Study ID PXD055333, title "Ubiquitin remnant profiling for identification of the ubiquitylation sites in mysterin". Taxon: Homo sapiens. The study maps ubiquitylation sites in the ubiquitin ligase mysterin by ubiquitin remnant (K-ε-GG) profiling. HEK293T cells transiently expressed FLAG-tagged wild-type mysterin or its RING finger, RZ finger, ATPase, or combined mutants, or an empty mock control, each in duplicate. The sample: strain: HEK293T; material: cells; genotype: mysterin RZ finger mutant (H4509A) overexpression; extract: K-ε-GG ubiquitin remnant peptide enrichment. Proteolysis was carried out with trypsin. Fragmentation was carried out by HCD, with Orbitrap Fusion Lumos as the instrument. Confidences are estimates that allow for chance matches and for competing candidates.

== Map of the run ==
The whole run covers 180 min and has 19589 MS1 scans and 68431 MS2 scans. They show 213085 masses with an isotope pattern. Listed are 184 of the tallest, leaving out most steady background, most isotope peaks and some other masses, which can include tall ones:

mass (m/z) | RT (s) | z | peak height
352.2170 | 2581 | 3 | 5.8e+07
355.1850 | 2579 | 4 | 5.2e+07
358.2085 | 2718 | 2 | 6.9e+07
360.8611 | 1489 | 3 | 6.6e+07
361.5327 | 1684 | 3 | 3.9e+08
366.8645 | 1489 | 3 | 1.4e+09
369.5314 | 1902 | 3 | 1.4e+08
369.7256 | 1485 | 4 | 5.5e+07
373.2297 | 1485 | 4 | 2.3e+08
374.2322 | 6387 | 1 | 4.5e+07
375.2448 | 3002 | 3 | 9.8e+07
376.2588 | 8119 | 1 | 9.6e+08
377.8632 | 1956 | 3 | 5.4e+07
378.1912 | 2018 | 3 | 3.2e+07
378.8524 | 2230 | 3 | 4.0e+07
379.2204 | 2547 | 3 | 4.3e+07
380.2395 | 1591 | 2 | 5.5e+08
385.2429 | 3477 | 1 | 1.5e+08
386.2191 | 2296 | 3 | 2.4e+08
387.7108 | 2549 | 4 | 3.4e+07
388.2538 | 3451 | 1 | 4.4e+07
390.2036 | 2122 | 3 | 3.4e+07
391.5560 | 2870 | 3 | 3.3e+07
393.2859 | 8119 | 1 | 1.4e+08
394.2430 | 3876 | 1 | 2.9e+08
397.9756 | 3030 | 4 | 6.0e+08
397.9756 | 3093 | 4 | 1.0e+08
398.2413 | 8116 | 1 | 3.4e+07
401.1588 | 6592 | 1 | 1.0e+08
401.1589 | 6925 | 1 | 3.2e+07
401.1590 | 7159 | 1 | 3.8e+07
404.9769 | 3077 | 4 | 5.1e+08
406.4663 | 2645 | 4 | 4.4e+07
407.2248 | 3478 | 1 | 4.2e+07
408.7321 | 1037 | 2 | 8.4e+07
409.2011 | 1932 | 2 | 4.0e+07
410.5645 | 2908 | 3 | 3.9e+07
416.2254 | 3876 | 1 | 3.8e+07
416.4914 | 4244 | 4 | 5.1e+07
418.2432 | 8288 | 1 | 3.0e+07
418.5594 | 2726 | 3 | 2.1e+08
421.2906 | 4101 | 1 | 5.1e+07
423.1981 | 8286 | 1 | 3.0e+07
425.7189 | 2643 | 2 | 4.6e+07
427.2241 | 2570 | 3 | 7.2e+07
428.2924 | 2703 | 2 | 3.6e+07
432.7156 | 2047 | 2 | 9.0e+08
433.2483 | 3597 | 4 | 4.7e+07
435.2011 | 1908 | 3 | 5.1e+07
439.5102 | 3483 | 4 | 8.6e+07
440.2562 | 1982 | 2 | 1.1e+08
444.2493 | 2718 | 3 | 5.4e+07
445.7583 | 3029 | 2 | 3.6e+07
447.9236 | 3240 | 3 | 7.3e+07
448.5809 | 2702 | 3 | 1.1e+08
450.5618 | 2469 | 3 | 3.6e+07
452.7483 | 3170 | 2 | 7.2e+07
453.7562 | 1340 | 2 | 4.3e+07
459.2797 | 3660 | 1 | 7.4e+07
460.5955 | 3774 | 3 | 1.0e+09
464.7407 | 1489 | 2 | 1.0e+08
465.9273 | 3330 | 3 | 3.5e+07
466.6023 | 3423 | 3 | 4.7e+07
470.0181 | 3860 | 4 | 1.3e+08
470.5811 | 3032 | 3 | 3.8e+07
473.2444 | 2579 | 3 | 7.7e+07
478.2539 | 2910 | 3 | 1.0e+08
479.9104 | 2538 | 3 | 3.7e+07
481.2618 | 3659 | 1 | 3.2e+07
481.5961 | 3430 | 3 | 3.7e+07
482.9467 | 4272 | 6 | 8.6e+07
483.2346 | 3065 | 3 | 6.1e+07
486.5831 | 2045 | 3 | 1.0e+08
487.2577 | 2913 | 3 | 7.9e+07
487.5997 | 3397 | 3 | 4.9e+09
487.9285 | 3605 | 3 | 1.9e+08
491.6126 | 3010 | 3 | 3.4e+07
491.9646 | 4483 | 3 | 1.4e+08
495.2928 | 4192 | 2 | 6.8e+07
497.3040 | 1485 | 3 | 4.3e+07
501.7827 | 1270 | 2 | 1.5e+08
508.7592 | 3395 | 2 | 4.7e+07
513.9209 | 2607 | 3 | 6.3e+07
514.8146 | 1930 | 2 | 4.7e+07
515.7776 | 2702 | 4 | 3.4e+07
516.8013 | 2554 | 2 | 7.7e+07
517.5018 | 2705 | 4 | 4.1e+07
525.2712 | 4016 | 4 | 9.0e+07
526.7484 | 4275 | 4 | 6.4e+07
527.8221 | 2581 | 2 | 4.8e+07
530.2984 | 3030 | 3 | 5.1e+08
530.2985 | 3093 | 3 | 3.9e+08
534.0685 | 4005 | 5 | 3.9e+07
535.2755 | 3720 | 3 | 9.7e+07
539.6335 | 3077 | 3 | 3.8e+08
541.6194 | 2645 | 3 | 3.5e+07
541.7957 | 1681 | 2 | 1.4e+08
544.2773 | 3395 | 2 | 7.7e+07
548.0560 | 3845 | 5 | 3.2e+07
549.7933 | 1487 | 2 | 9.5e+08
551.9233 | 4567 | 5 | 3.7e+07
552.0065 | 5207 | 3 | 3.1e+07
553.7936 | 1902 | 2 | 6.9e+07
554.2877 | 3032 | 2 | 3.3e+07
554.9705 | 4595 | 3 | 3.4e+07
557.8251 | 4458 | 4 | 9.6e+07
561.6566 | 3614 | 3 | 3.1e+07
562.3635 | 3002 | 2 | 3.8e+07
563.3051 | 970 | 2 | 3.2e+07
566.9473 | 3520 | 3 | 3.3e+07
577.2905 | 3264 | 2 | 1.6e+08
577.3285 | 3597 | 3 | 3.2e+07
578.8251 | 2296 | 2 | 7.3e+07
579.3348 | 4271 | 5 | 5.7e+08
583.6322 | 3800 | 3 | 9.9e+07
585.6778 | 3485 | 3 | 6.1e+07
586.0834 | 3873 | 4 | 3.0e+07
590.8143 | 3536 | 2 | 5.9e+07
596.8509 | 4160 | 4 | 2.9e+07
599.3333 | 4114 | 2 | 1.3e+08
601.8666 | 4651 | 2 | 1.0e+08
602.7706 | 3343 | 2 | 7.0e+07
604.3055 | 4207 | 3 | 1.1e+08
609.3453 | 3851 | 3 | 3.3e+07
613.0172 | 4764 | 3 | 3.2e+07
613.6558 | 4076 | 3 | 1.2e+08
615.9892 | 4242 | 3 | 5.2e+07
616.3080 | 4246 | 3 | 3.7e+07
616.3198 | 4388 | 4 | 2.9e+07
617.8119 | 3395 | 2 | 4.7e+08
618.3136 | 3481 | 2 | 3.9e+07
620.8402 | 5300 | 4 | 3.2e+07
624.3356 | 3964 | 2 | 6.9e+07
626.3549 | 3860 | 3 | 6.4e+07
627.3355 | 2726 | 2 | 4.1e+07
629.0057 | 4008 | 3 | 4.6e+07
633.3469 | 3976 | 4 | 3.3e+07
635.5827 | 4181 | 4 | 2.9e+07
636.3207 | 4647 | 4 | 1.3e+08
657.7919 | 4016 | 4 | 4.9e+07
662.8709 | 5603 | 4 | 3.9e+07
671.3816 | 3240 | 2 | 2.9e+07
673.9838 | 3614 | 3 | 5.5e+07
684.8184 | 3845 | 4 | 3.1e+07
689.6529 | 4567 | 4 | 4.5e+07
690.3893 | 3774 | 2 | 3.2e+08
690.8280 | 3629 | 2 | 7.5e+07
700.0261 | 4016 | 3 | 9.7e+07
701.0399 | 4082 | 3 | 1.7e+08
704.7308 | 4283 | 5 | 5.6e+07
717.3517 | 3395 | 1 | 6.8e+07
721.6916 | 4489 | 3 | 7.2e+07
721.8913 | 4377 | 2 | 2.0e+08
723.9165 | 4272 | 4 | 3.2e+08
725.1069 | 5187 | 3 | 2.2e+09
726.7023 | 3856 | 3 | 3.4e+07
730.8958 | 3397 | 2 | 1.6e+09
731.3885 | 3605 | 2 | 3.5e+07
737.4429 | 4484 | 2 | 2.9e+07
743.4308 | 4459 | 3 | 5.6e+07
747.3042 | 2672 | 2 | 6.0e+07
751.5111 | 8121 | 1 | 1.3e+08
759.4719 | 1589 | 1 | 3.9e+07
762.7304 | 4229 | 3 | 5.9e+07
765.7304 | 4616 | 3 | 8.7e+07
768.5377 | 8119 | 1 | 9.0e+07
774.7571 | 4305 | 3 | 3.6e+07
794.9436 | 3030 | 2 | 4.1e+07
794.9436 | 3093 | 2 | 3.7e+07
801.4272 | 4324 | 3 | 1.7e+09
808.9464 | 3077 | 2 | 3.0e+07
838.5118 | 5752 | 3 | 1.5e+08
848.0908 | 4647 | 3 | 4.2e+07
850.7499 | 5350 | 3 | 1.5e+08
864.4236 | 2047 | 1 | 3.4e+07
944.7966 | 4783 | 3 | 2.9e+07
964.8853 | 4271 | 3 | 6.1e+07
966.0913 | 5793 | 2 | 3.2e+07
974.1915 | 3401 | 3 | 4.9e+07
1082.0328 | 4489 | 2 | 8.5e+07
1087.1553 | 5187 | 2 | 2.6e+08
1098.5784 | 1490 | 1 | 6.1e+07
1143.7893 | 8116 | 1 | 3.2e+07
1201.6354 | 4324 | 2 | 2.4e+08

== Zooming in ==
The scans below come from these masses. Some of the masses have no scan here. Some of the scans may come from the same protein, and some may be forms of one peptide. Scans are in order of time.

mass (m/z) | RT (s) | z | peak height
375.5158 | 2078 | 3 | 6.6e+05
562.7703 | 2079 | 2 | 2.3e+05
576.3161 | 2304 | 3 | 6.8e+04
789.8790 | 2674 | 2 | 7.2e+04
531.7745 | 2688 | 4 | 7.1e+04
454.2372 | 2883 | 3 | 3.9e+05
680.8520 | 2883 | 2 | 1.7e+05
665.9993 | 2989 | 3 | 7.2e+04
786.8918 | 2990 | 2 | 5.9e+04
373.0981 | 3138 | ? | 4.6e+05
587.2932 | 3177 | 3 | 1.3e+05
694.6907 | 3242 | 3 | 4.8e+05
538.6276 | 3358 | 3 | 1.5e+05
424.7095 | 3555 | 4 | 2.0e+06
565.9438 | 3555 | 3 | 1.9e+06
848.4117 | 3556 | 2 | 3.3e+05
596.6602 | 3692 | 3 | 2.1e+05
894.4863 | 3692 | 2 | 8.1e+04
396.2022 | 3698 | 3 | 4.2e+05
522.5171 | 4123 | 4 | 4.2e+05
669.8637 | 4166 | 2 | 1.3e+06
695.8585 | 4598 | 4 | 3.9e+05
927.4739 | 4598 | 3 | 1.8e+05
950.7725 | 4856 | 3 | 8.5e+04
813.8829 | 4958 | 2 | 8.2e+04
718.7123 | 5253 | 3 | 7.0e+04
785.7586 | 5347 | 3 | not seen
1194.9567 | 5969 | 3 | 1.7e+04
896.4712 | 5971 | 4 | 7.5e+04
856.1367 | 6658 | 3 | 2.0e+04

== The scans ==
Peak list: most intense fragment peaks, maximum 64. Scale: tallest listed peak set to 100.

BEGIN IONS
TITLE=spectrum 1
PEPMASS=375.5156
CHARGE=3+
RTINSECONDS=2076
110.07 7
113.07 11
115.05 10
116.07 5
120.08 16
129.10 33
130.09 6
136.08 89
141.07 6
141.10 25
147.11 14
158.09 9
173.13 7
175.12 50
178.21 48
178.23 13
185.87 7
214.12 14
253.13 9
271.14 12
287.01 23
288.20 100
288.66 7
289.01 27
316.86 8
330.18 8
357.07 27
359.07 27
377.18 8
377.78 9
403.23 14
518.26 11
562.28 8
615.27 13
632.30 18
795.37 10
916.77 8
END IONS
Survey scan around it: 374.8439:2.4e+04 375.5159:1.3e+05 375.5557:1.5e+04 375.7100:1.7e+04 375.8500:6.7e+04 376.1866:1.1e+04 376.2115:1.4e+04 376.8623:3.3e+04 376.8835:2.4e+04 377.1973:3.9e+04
Proposed peptide: SK[GG]YNDDIR, 0.99
Source protein: Mitochondrial fission 1 protein (FIS1, Q9Y3D6)
Marked peaks:
imm. Y 136.08
y1-NH3 158.09
y1 175.12
y2 288.20
b2 330.18
y3 403.23
y4 518.26
y5-NH3 615.27
y5 632.30
y6 795.37

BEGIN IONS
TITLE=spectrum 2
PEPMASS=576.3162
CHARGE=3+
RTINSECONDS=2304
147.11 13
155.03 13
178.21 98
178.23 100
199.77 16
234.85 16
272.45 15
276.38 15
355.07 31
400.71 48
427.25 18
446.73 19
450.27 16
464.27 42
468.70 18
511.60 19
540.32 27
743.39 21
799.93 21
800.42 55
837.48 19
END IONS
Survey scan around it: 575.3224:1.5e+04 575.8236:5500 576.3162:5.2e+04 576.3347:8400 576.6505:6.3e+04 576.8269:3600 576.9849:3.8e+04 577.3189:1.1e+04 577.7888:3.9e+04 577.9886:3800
Proposed peptide: KLK[GG]EDKAPQVDVDK, 0.50; or KLKEDK[GG]APQVDVDK, 0.35; or another sequence or form, 0.15
Source protein: Glycine--tRNA ligase (GARS1, P41250)
Marked peaks (first sequence):
y1 147.11
y7^2 400.71
b7^2 464.27
y12^2 743.39
y13^2 799.93
y7 800.42

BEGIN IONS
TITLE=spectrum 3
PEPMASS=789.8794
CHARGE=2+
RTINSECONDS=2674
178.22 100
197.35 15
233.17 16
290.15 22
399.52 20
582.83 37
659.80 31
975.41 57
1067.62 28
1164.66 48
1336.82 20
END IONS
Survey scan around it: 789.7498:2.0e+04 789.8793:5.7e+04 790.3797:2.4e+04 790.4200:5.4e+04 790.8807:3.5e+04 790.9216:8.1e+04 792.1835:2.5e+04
Proposed peptide: FLTK[GG]GDNNAVDDR, 0.90
Source protein: Signal peptidase complex catalytic subunit SEC11A (SEC11A, P67812) (or a close relative)
Marked peaks:
a2 233.17
y2 290.15
y11^2 659.80
y9 975.41

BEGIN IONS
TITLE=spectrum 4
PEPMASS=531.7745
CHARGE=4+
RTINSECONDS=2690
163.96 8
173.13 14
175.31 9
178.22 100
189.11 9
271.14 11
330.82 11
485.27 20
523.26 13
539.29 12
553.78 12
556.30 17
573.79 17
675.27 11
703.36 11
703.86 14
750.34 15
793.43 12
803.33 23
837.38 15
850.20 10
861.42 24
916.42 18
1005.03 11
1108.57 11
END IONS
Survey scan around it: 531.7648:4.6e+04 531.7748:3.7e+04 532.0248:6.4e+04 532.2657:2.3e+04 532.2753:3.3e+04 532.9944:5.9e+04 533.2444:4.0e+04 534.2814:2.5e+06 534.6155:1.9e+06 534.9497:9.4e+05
Proposed peptide: KENLAYGK[GG]GVLSGEEC[Carbamidomethyl]KK, 0.90
Source protein: Fanconi anemia group I protein (FANCI, Q9NVI1)
Marked peaks:
b4 485.27
b5-NH3 539.29
y10^2 553.78
b5 556.30
y12^2 703.36
y12^2 M+1 703.86
y6 750.34
y7 837.38

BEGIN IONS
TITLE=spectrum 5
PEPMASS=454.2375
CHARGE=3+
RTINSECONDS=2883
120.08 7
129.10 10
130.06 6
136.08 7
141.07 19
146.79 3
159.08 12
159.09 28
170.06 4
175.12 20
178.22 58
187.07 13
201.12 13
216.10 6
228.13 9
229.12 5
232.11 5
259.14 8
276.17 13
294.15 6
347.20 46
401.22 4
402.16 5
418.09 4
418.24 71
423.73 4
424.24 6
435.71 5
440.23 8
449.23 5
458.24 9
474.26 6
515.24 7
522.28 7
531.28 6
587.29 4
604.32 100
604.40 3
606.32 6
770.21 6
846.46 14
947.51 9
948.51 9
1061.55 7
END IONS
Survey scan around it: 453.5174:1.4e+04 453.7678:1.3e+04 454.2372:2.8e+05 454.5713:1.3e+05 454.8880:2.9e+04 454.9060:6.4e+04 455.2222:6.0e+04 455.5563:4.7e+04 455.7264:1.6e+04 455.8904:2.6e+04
Proposed peptide: ADINTK[GG]WAATR, 0.99
Source protein: Large ribosomal subunit protein eL14 (RPL14, P50914)
Marked peaks:
a2 159.08
imm. W 159.09
y1 175.12
b2 187.07
int(DI-CO) 201.12
int(NT) 216.10
int(IN) 228.13
int(DI) 229.12
y2-NH3 259.14
y2 276.17
y5-NH3^2 294.15
y3 347.20
y4-NH3 401.22
y4 418.24
y6^2 423.73
int(NTK[GG]-H2O) 440.23
int(NTK[GG]) 458.24
y7^2 474.26
b5 515.24
y8-H2O^2 522.28
y8^2 531.28
y5-NH3 587.29
y5 604.32
y6 846.46
y7 947.51
y7 M+1 948.51
y8 1061.55

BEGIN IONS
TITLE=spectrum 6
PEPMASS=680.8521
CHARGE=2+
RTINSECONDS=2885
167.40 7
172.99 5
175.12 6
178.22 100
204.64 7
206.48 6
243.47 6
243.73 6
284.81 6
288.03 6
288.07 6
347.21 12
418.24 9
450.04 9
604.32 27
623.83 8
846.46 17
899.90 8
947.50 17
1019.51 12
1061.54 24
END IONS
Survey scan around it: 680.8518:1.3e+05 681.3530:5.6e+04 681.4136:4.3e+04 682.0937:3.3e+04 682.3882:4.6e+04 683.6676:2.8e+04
The same neutral mass as scan 5, at another charge and at about the same time. Recurring here: that scan's y1, y3, y4, y5, y6, y7 and y8.
Proposed peptide: ADINTK[GG]WAATR, 0.99
Source protein: Large ribosomal subunit protein eL14 (RPL14, P50914)
Marked peaks:
y1 175.12
y3 347.21
y4 418.24
y5 604.32
y6 846.46
y7 947.50
y8 1061.54

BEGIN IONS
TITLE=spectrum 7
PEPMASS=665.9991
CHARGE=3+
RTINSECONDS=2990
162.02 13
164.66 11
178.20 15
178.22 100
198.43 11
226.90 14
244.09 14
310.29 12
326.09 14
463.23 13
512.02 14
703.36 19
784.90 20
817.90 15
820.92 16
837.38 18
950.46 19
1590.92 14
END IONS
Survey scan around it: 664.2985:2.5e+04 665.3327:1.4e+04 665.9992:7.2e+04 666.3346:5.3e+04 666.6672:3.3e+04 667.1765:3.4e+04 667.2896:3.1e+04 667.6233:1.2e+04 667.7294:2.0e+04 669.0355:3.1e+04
Proposed peptide: ENLAYGK[GG]GVLSGEEC[Carbamidomethyl]KK, 0.90
Source protein: Fanconi anemia group I protein (FANCI, Q9NVI1)
Marked peaks:
b2 244.09
int(YGK[GG]) 463.23
y12^2 703.36
y13^2 784.90
y7 837.38
y8 950.46

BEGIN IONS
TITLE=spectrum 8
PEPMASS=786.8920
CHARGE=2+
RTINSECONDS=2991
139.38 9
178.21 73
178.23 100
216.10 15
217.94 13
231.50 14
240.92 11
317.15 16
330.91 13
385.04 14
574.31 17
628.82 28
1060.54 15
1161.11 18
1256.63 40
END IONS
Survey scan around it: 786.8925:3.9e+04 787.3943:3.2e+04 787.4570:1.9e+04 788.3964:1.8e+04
Proposed peptide: TNTPVK[GG]EDWNVR, 0.90
Source protein: General transcription factor II-I (GTF2I, P78347)
Marked peaks:
b2 216.10
b3 317.15
y4 574.31
y9^2 628.82
y9 1256.63

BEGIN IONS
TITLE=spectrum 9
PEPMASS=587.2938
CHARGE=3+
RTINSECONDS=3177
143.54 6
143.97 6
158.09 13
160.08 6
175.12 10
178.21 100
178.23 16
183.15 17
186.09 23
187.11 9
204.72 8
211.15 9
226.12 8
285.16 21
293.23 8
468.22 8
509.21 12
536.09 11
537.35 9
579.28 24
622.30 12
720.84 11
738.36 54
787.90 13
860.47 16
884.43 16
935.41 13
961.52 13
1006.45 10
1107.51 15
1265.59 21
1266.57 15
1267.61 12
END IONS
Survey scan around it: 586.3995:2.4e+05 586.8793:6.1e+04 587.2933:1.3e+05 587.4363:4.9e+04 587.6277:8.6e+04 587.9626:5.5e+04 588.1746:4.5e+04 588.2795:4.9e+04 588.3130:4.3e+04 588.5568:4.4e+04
Proposed peptide: NAVPLGTTAK[GG]EEMER, 0.99
Source protein: Succinate dehydrogenase cytochrome b560 subunit, mitochondrial (SDHC, Q99643)
Marked peaks:
a2 158.09
y1 175.12
b2 186.09
b3 285.16
y6^2 468.22
y12^2 738.36
y13^2 787.90
y7 1006.45
y8 1107.51
y10 1265.59

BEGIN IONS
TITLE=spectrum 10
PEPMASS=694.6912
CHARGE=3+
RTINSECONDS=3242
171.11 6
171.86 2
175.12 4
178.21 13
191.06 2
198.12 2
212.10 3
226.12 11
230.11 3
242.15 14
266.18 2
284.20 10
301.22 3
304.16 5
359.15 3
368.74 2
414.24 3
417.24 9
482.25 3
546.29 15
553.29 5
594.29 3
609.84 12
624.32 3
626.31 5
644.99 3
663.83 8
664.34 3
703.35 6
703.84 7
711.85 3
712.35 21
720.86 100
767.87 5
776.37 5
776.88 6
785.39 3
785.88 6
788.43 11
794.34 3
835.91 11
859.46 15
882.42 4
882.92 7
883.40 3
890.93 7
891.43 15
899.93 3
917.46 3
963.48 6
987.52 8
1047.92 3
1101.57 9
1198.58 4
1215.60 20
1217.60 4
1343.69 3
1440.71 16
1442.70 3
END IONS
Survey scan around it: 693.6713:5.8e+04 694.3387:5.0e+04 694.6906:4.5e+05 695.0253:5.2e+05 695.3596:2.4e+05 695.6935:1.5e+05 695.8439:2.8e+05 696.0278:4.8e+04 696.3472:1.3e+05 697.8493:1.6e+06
Proposed peptide: GLLQTEPQNNQAK[GG]ELER, 0.99
Source protein: Mitochondrial fission 1 protein (FIS1, Q9Y3D6)
Marked peaks:
b2 171.11
y1 175.12
int(PQ-CO) 198.12
int(QT-H2O) 212.10
int(PQ) 226.12
int(QT) 230.11
int(LQ) 242.15
b3-H2O 266.18
b3 284.20
y2 304.16
y3 417.24
y4 546.29
y11-H2O^2 711.85
y11-NH3^2 712.35
y11^2 720.86
y12-H2O^2 776.37
y5 788.43
y13^2 835.91
y6 859.46
y14-H2O^2 890.93
y14-NH3^2 891.43
y14^2 899.93
b9-H2O 963.48
y7 987.52
y8 1101.57
y9-NH3 1198.58
y9 1215.60
y11 1440.71

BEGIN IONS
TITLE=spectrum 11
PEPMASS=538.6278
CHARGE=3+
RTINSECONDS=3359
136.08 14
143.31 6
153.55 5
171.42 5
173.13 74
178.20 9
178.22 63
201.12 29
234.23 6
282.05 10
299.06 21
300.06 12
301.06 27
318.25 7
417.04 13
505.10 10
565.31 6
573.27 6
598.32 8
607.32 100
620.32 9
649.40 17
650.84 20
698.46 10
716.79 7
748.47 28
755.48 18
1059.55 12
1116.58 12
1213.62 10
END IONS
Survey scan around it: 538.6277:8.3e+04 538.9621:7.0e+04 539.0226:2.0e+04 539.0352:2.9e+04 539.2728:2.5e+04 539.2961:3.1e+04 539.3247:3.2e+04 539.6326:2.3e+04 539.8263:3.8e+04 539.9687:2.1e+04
Proposed peptide: SILSPGGSC[Carbamidomethyl]GPIK[GG]VK, 0.85; or SILSPGGSC[Carbamidomethyl]GPIKVK[GG], 0.15
Source protein: General transcription factor II-I (GTF2I, P78347)
Marked peaks (first sequence):
a2 173.13
b2 201.12
y11-H2O^2 598.32
y11^2 607.32
y12^2 650.84
y5 698.46
y6 755.48
y9 1059.55
y10 1116.58
y11 1213.62

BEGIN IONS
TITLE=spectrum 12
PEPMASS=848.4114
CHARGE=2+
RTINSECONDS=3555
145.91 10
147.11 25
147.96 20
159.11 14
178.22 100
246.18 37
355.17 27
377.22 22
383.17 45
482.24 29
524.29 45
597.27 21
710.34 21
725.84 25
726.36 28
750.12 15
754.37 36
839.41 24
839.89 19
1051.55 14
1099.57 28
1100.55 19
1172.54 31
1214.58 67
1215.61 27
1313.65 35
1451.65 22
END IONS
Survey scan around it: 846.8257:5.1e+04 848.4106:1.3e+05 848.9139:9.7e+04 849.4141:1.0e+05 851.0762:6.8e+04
Proposed peptide: TSGHVDK[GG]FADFMVK, 0.99
Source protein: Glycine--tRNA ligase (GARS1, P41250)
Marked peaks:
y1 147.11
y2 246.18
a4 355.17
y3 377.22
b4 383.17
b5 482.24
y4 524.29
b6 597.27
y12^2 754.37
b7 839.41
prec-NH3^2 839.89
y8 1099.57
b10 1172.54
y9 1214.58
y10 1313.65

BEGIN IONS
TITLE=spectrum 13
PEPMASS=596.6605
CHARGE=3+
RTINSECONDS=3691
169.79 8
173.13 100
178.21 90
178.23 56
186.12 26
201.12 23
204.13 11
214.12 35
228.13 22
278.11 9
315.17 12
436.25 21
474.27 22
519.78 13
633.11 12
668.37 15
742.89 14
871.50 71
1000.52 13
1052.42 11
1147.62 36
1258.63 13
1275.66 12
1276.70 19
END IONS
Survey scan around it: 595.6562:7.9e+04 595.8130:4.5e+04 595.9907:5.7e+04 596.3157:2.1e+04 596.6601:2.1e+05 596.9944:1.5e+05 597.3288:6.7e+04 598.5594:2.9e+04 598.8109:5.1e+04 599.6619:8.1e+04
Proposed peptide: TVNVVQFEPSK[GG]GAIGK, 0.90
Source protein: Glycine--tRNA ligase (GARS1, P41250)
Marked peaks:
a2 173.13
y2-H2O 186.12
b2 201.12
y2 204.13
int(VN) 214.12
int(VQ) 228.13
b3 315.17
y8^2 436.25
int(VVQF) 474.27
int(PSK[GG]GAI) 668.37
y8 871.50
y9 1000.52
y10 1147.62
y11-NH3 1258.63
y11 1275.66

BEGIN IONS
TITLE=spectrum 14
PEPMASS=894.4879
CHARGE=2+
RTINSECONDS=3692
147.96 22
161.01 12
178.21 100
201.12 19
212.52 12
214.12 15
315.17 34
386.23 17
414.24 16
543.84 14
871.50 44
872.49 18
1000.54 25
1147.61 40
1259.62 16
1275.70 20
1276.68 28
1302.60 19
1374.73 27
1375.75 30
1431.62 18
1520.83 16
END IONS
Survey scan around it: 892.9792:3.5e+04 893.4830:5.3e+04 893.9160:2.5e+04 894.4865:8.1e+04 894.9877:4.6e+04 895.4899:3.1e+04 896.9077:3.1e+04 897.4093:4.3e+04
Same neutral mass as scan 13, in a different charge state and at about the same time. The peaks in common include that scan's b2, b3, y8, y9 and y10.
Proposed peptide: TVNVVQFEPSK[GG]GAIGK, 0.85; or TVNVVQFEPSKGAIGK[GG], 0.05
Source protein: Glycine--tRNA ligase (GARS1, P41250)
Marked peaks (first sequence):
b2 201.12
b3 315.17
b4 414.24
y8 871.50
y9 1000.54
y10 1147.61

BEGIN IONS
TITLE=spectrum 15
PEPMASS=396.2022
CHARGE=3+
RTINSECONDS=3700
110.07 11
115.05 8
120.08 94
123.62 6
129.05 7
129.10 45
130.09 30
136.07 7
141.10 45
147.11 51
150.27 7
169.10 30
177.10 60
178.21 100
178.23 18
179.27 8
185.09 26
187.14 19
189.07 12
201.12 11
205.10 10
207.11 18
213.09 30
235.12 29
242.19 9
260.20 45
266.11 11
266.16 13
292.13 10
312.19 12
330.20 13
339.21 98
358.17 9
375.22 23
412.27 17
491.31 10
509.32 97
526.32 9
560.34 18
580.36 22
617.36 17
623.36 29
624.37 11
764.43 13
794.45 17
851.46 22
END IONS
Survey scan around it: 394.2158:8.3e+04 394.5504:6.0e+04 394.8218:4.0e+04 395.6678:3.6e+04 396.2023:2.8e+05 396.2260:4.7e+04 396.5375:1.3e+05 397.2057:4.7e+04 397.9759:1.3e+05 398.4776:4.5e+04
Proposed peptide: MGFSFK[GG]DIK, 0.99
Source protein: E3 ubiquitin-protein ligase XIAP (XIAP, P98170)
Marked peaks:
imm. F 120.08
y1-H2O 129.10
y1-NH3 130.09
y1 147.11
b2 189.07
y2-H2O 242.19
y2 260.20
int(GFS) 292.13
y3 375.22
y4 617.36
y5 764.43
y6 851.46

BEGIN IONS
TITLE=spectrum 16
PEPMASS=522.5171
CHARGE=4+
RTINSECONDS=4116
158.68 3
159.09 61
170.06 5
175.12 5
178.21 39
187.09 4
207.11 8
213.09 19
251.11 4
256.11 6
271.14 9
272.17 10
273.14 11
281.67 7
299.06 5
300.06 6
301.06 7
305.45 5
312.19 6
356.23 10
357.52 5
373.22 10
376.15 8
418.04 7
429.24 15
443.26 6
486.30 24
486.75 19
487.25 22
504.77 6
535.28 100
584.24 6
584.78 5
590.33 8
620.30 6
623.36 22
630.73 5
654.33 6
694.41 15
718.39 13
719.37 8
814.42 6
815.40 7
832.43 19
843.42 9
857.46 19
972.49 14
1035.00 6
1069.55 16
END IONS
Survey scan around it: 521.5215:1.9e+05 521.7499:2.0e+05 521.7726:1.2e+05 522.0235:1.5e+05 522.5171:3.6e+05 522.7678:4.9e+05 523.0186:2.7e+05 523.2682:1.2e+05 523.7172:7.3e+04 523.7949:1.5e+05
Proposed peptide: LK[GG]SFQNWPDYAHLTPR, 0.99
Source protein: E3 ubiquitin-protein ligase XIAP (XIAP, P98170)
Marked peaks:
imm. W 159.09
y1 175.12
int(PD) 213.09
y2 272.17
y5^2 312.19
b2 356.23
y3 373.22
int(PDY) 376.15
y7^2 429.24
b3 443.26
y4 486.30
y8^2 486.75
y8^2 M+1 487.25
y9^2 535.28
b4 590.33
y5 623.36
y6 694.41
b5 718.39
b6-H2O 814.42
b6-NH3 815.40
b6 832.43
y7 857.46
y8 972.49
y9 1069.55

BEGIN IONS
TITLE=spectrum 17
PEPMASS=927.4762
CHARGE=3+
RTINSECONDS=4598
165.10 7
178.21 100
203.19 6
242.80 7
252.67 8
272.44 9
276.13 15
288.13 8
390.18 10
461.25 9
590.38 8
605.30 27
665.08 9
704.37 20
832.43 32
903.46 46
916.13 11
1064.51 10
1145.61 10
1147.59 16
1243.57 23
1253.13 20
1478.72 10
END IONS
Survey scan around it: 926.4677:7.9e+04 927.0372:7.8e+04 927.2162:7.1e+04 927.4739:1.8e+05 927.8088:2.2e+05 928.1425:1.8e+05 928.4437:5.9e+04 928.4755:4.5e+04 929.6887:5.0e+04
Proposed peptide: FQNVADLHLYLYSAK[GG]AQVSGQSAR, 0.90
Source protein: Glycine--tRNA ligase (GARS1, P41250)
Marked peaks:
b2 276.13
b3 390.18
y4 461.25
y6 605.30
y7 704.37
y8 832.43
y9 903.46
y10 1145.61
y22^2 1253.13

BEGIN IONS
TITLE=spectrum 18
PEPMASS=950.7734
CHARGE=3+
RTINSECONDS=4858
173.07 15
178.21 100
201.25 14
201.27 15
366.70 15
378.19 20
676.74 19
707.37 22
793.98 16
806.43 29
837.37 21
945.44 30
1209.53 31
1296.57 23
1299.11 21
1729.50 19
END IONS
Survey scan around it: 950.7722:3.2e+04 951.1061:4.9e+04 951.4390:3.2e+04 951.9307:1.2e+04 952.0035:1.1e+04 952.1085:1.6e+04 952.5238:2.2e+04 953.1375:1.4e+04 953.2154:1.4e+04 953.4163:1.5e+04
Proposed peptide: HVDLLEVAQETDGFSGSDLK[GG]EMC[Carbamidomethyl]R, 0.60; or another sequence or form, 0.40
Source protein: Outer mitochondrial transmembrane helix translocase (ATAD1, Q8NBU5), if the peptide is right
Marked peaks:
b6 707.37
b7 806.43
y5 837.37
y9 1209.53
y10 1296.57

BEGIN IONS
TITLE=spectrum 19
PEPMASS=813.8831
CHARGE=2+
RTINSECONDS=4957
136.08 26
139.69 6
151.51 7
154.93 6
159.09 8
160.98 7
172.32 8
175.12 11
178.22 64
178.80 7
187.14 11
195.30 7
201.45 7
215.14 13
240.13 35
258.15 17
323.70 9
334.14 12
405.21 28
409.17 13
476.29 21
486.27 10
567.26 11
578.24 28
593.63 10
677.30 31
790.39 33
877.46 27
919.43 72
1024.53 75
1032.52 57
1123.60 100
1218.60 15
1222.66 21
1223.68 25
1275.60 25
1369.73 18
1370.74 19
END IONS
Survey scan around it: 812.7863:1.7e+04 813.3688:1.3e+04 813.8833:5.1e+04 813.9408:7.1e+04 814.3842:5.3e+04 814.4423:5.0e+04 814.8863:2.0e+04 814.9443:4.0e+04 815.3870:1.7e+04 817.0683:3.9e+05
Proposed peptide: TSYGWIEIVGC[Carbamidomethyl]ADR, 0.99
Source protein: Glycine--tRNA ligase (GARS1, P41250)
Marked peaks:
imm. Y 136.08
imm. W 159.09
y1 175.12
b3-H2O 334.14
b4 409.17
y5 578.24
y6 677.30
y7 790.39
y8 919.43
y9 1032.52
y10 1218.60
y11 1275.60
Further peaks fit a co-eluting peptide: GSIFVVFDSIESAKK, 2+, precursor 813.94. Ions: b3 258.15, b4 405.21, y8 877.46, y9 1024.53, y10 1123.60, y11 1222.66

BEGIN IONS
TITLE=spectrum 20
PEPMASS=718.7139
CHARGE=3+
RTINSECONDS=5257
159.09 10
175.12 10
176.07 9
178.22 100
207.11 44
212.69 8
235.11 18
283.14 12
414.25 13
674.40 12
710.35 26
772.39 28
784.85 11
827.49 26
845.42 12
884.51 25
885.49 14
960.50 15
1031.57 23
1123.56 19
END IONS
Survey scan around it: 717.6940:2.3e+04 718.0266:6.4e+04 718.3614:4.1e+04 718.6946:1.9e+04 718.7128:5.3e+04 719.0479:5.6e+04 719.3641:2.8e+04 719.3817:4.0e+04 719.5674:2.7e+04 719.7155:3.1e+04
Proposed peptide: SFIGQNK[GG]SFFGPLELVEK, 0.60; or another sequence or form, 0.40
Source protein: RUN and FYVE domain-containing protein 1 (RUFY1, Q96T51), if the peptide is right
Marked peaks:
a2 207.11
b2 235.11
y7^2 414.25
y7 827.49
y8 884.51
y9 1031.57
b9 1123.56

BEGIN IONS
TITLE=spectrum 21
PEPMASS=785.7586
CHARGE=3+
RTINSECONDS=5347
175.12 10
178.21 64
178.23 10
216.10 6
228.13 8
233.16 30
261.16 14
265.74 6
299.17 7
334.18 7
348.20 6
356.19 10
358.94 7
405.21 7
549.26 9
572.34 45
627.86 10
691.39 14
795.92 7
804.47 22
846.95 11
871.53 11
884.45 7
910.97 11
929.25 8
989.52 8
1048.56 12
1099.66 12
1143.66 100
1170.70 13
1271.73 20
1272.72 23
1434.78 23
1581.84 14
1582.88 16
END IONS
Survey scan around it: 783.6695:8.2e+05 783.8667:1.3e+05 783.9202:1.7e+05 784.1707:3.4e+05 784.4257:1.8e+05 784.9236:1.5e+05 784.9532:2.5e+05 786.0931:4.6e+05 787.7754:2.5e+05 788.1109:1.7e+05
Proposed peptide: IFSAVQQFYQPK[GG]IQQFLR, 0.99
Source protein: Fanconi anemia group I protein (FANCI, Q9NVI1)
Marked peaks:
y1 175.12
int(VQ) 228.13
a2 233.16
b2 261.16
int(AVQ) 299.17
b3 348.20
int(VQQ) 356.19
int(FSAV) 405.21
y8^2 572.34
y9-NH3^2 627.86
y5 691.39
y6 804.47
y12-NH3^2 846.95
y13-NH3^2 910.97
y8 1143.66
y9 1271.73
y9 M+1 1272.72
y10 1434.78
y11 1581.84

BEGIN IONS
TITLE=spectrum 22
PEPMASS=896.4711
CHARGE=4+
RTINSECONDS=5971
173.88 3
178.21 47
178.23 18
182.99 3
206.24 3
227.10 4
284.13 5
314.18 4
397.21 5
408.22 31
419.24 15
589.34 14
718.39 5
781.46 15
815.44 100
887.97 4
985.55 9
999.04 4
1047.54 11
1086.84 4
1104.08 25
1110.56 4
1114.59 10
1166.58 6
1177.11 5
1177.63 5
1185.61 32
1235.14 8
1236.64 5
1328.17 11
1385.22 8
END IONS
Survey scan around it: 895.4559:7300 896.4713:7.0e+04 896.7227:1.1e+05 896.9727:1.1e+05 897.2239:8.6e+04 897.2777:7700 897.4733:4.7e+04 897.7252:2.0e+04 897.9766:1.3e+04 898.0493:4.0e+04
Proposed peptide: AK[GG]GPVTIPYPLFQSHVEDLYVEGLPEGIPFR, 0.90
Source protein: General transcription factor II-I (GTF2I, P78347)
Marked peaks:
int(PE) 227.10
int(PEG) 284.13
b2 314.18
y7^2 408.22
y3 419.24
y5 589.34
y6 718.39
b7 781.46
y7 815.44
y9 985.55
b18^2 1047.54
b19^2 1104.08
y10 1114.59
y20^2 1166.58
b20-NH3^2 1177.11
b20^2 1185.61
b21^2 1235.14
b23^2 1328.17

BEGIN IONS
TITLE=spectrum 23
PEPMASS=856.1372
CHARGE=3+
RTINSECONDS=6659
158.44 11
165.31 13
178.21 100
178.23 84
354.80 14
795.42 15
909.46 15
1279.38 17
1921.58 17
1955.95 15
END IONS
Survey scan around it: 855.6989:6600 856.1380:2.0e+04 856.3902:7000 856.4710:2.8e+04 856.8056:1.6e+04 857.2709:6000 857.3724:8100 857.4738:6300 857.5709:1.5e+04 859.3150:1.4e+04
Proposed peptide: VFTMQDLLQLIK[GG]INPTSSLYK, 0.60; or another sequence or form, 0.40
Source protein: Centriole and centriolar satellite protein OFD1 (OFD1, O75665), if the peptide is right
Marked peaks:
y7 795.42
y8 909.46

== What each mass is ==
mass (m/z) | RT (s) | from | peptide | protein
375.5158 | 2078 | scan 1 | SK[GG]YNDDIR | FIS1
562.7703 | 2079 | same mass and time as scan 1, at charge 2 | SK[GG]YNDDIR | FIS1
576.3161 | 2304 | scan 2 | KLK[GG]EDKAPQVDVDK (site uncertain) | GARS1
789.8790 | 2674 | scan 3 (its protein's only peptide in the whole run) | FLTK[GG]GDNNAVDDR | SEC11A (or a close relative) (rests on one peptide)
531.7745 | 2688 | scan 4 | KENLAYGK[GG]GVLSGEEC[Carbamidomethyl]KK | FANCI
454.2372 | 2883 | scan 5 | ADINTK[GG]WAATR | RPL14
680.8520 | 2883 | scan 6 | ADINTK[GG]WAATR | RPL14
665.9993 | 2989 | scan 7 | ENLAYGK[GG]GVLSGEEC[Carbamidomethyl]KK | FANCI
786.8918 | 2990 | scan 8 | TNTPVK[GG]EDWNVR | GTF2I
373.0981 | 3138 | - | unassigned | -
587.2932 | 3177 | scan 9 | NAVPLGTTAK[GG]EEMER | SDHC
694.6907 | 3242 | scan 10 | GLLQTEPQNNQAK[GG]ELER | FIS1
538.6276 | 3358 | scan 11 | SILSPGGSC[Carbamidomethyl]GPIK[GG]VK (site uncertain) | GTF2I
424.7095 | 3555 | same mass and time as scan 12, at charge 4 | TSGHVDK[GG]FADFMVK | GARS1
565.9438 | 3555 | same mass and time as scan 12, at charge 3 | TSGHVDK[GG]FADFMVK | GARS1
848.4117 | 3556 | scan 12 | TSGHVDK[GG]FADFMVK | GARS1
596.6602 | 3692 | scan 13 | TVNVVQFEPSK[GG]GAIGK | GARS1
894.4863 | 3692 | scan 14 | TVNVVQFEPSK[GG]GAIGK (site uncertain) | GARS1
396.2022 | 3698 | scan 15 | MGFSFK[GG]DIK | XIAP
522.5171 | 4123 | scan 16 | LK[GG]SFQNWPDYAHLTPR | XIAP
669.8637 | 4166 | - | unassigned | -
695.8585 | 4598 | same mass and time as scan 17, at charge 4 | FQNVADLHLYLYSAK[GG]AQVSGQSAR | GARS1
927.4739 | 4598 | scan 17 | FQNVADLHLYLYSAK[GG]AQVSGQSAR | GARS1
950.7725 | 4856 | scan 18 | HVDLLEVAQETDGFSGSDLK[GG]EMC[Carbamidomethyl]R (uncertain) | ATAD1, if the peptide is right
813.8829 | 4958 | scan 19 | TSYGWIEIVGC[Carbamidomethyl]ADR | GARS1
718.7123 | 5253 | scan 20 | SFIGQNK[GG]SFFGPLELVEK (uncertain) | RUFY1, if the peptide is right
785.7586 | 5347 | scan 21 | IFSAVQQFYQPK[GG]IQQFLR | FANCI
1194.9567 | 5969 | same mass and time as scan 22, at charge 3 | AK[GG]GPVTIPYPLFQSHVEDLYVEGLPEGIPFR | GTF2I
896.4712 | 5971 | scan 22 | AK[GG]GPVTIPYPLFQSHVEDLYVEGLPEGIPFR | GTF2I
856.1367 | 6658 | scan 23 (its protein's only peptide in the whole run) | VFTMQDLLQLIK[GG]INPTSSLYK (uncertain) | OFD1, if the peptide is right (rests on one peptide)

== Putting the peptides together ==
- Scans 1 and 10: 2 peptides of Mitochondrial fission 1 protein (FIS1, Q9Y3D6). These scans cover residues 45-52 and 96-112 of its 152 residues.
- Scans 2, 12, 13, 14, 17 and 19: 5 peptides of Glycine--tRNA ligase (GARS1, P41250). These scans cover residues 80-93, 191-204, 365-388, 451-464 and 491-506 of its 739 residues.
- Scans 4, 7 and 21: 3 peptides of Fanconi anemia group I protein (FANCI, Q9NVI1). These scans cover residues 141-158 and 915-932 of its 1328 residues.
- Scans 8, 11 and 22: 3 peptides of General transcription factor II-I (GTF2I, P78347). These scans cover residues 207-221, 379-409 and 556-567 of its 998 residues.
- Scans 15 and 16: 2 peptides of E3 ubiquitin-protein ligase XIAP (XIAP, P98170). These scans cover residues 167-182 and 382-390 of its 497 residues.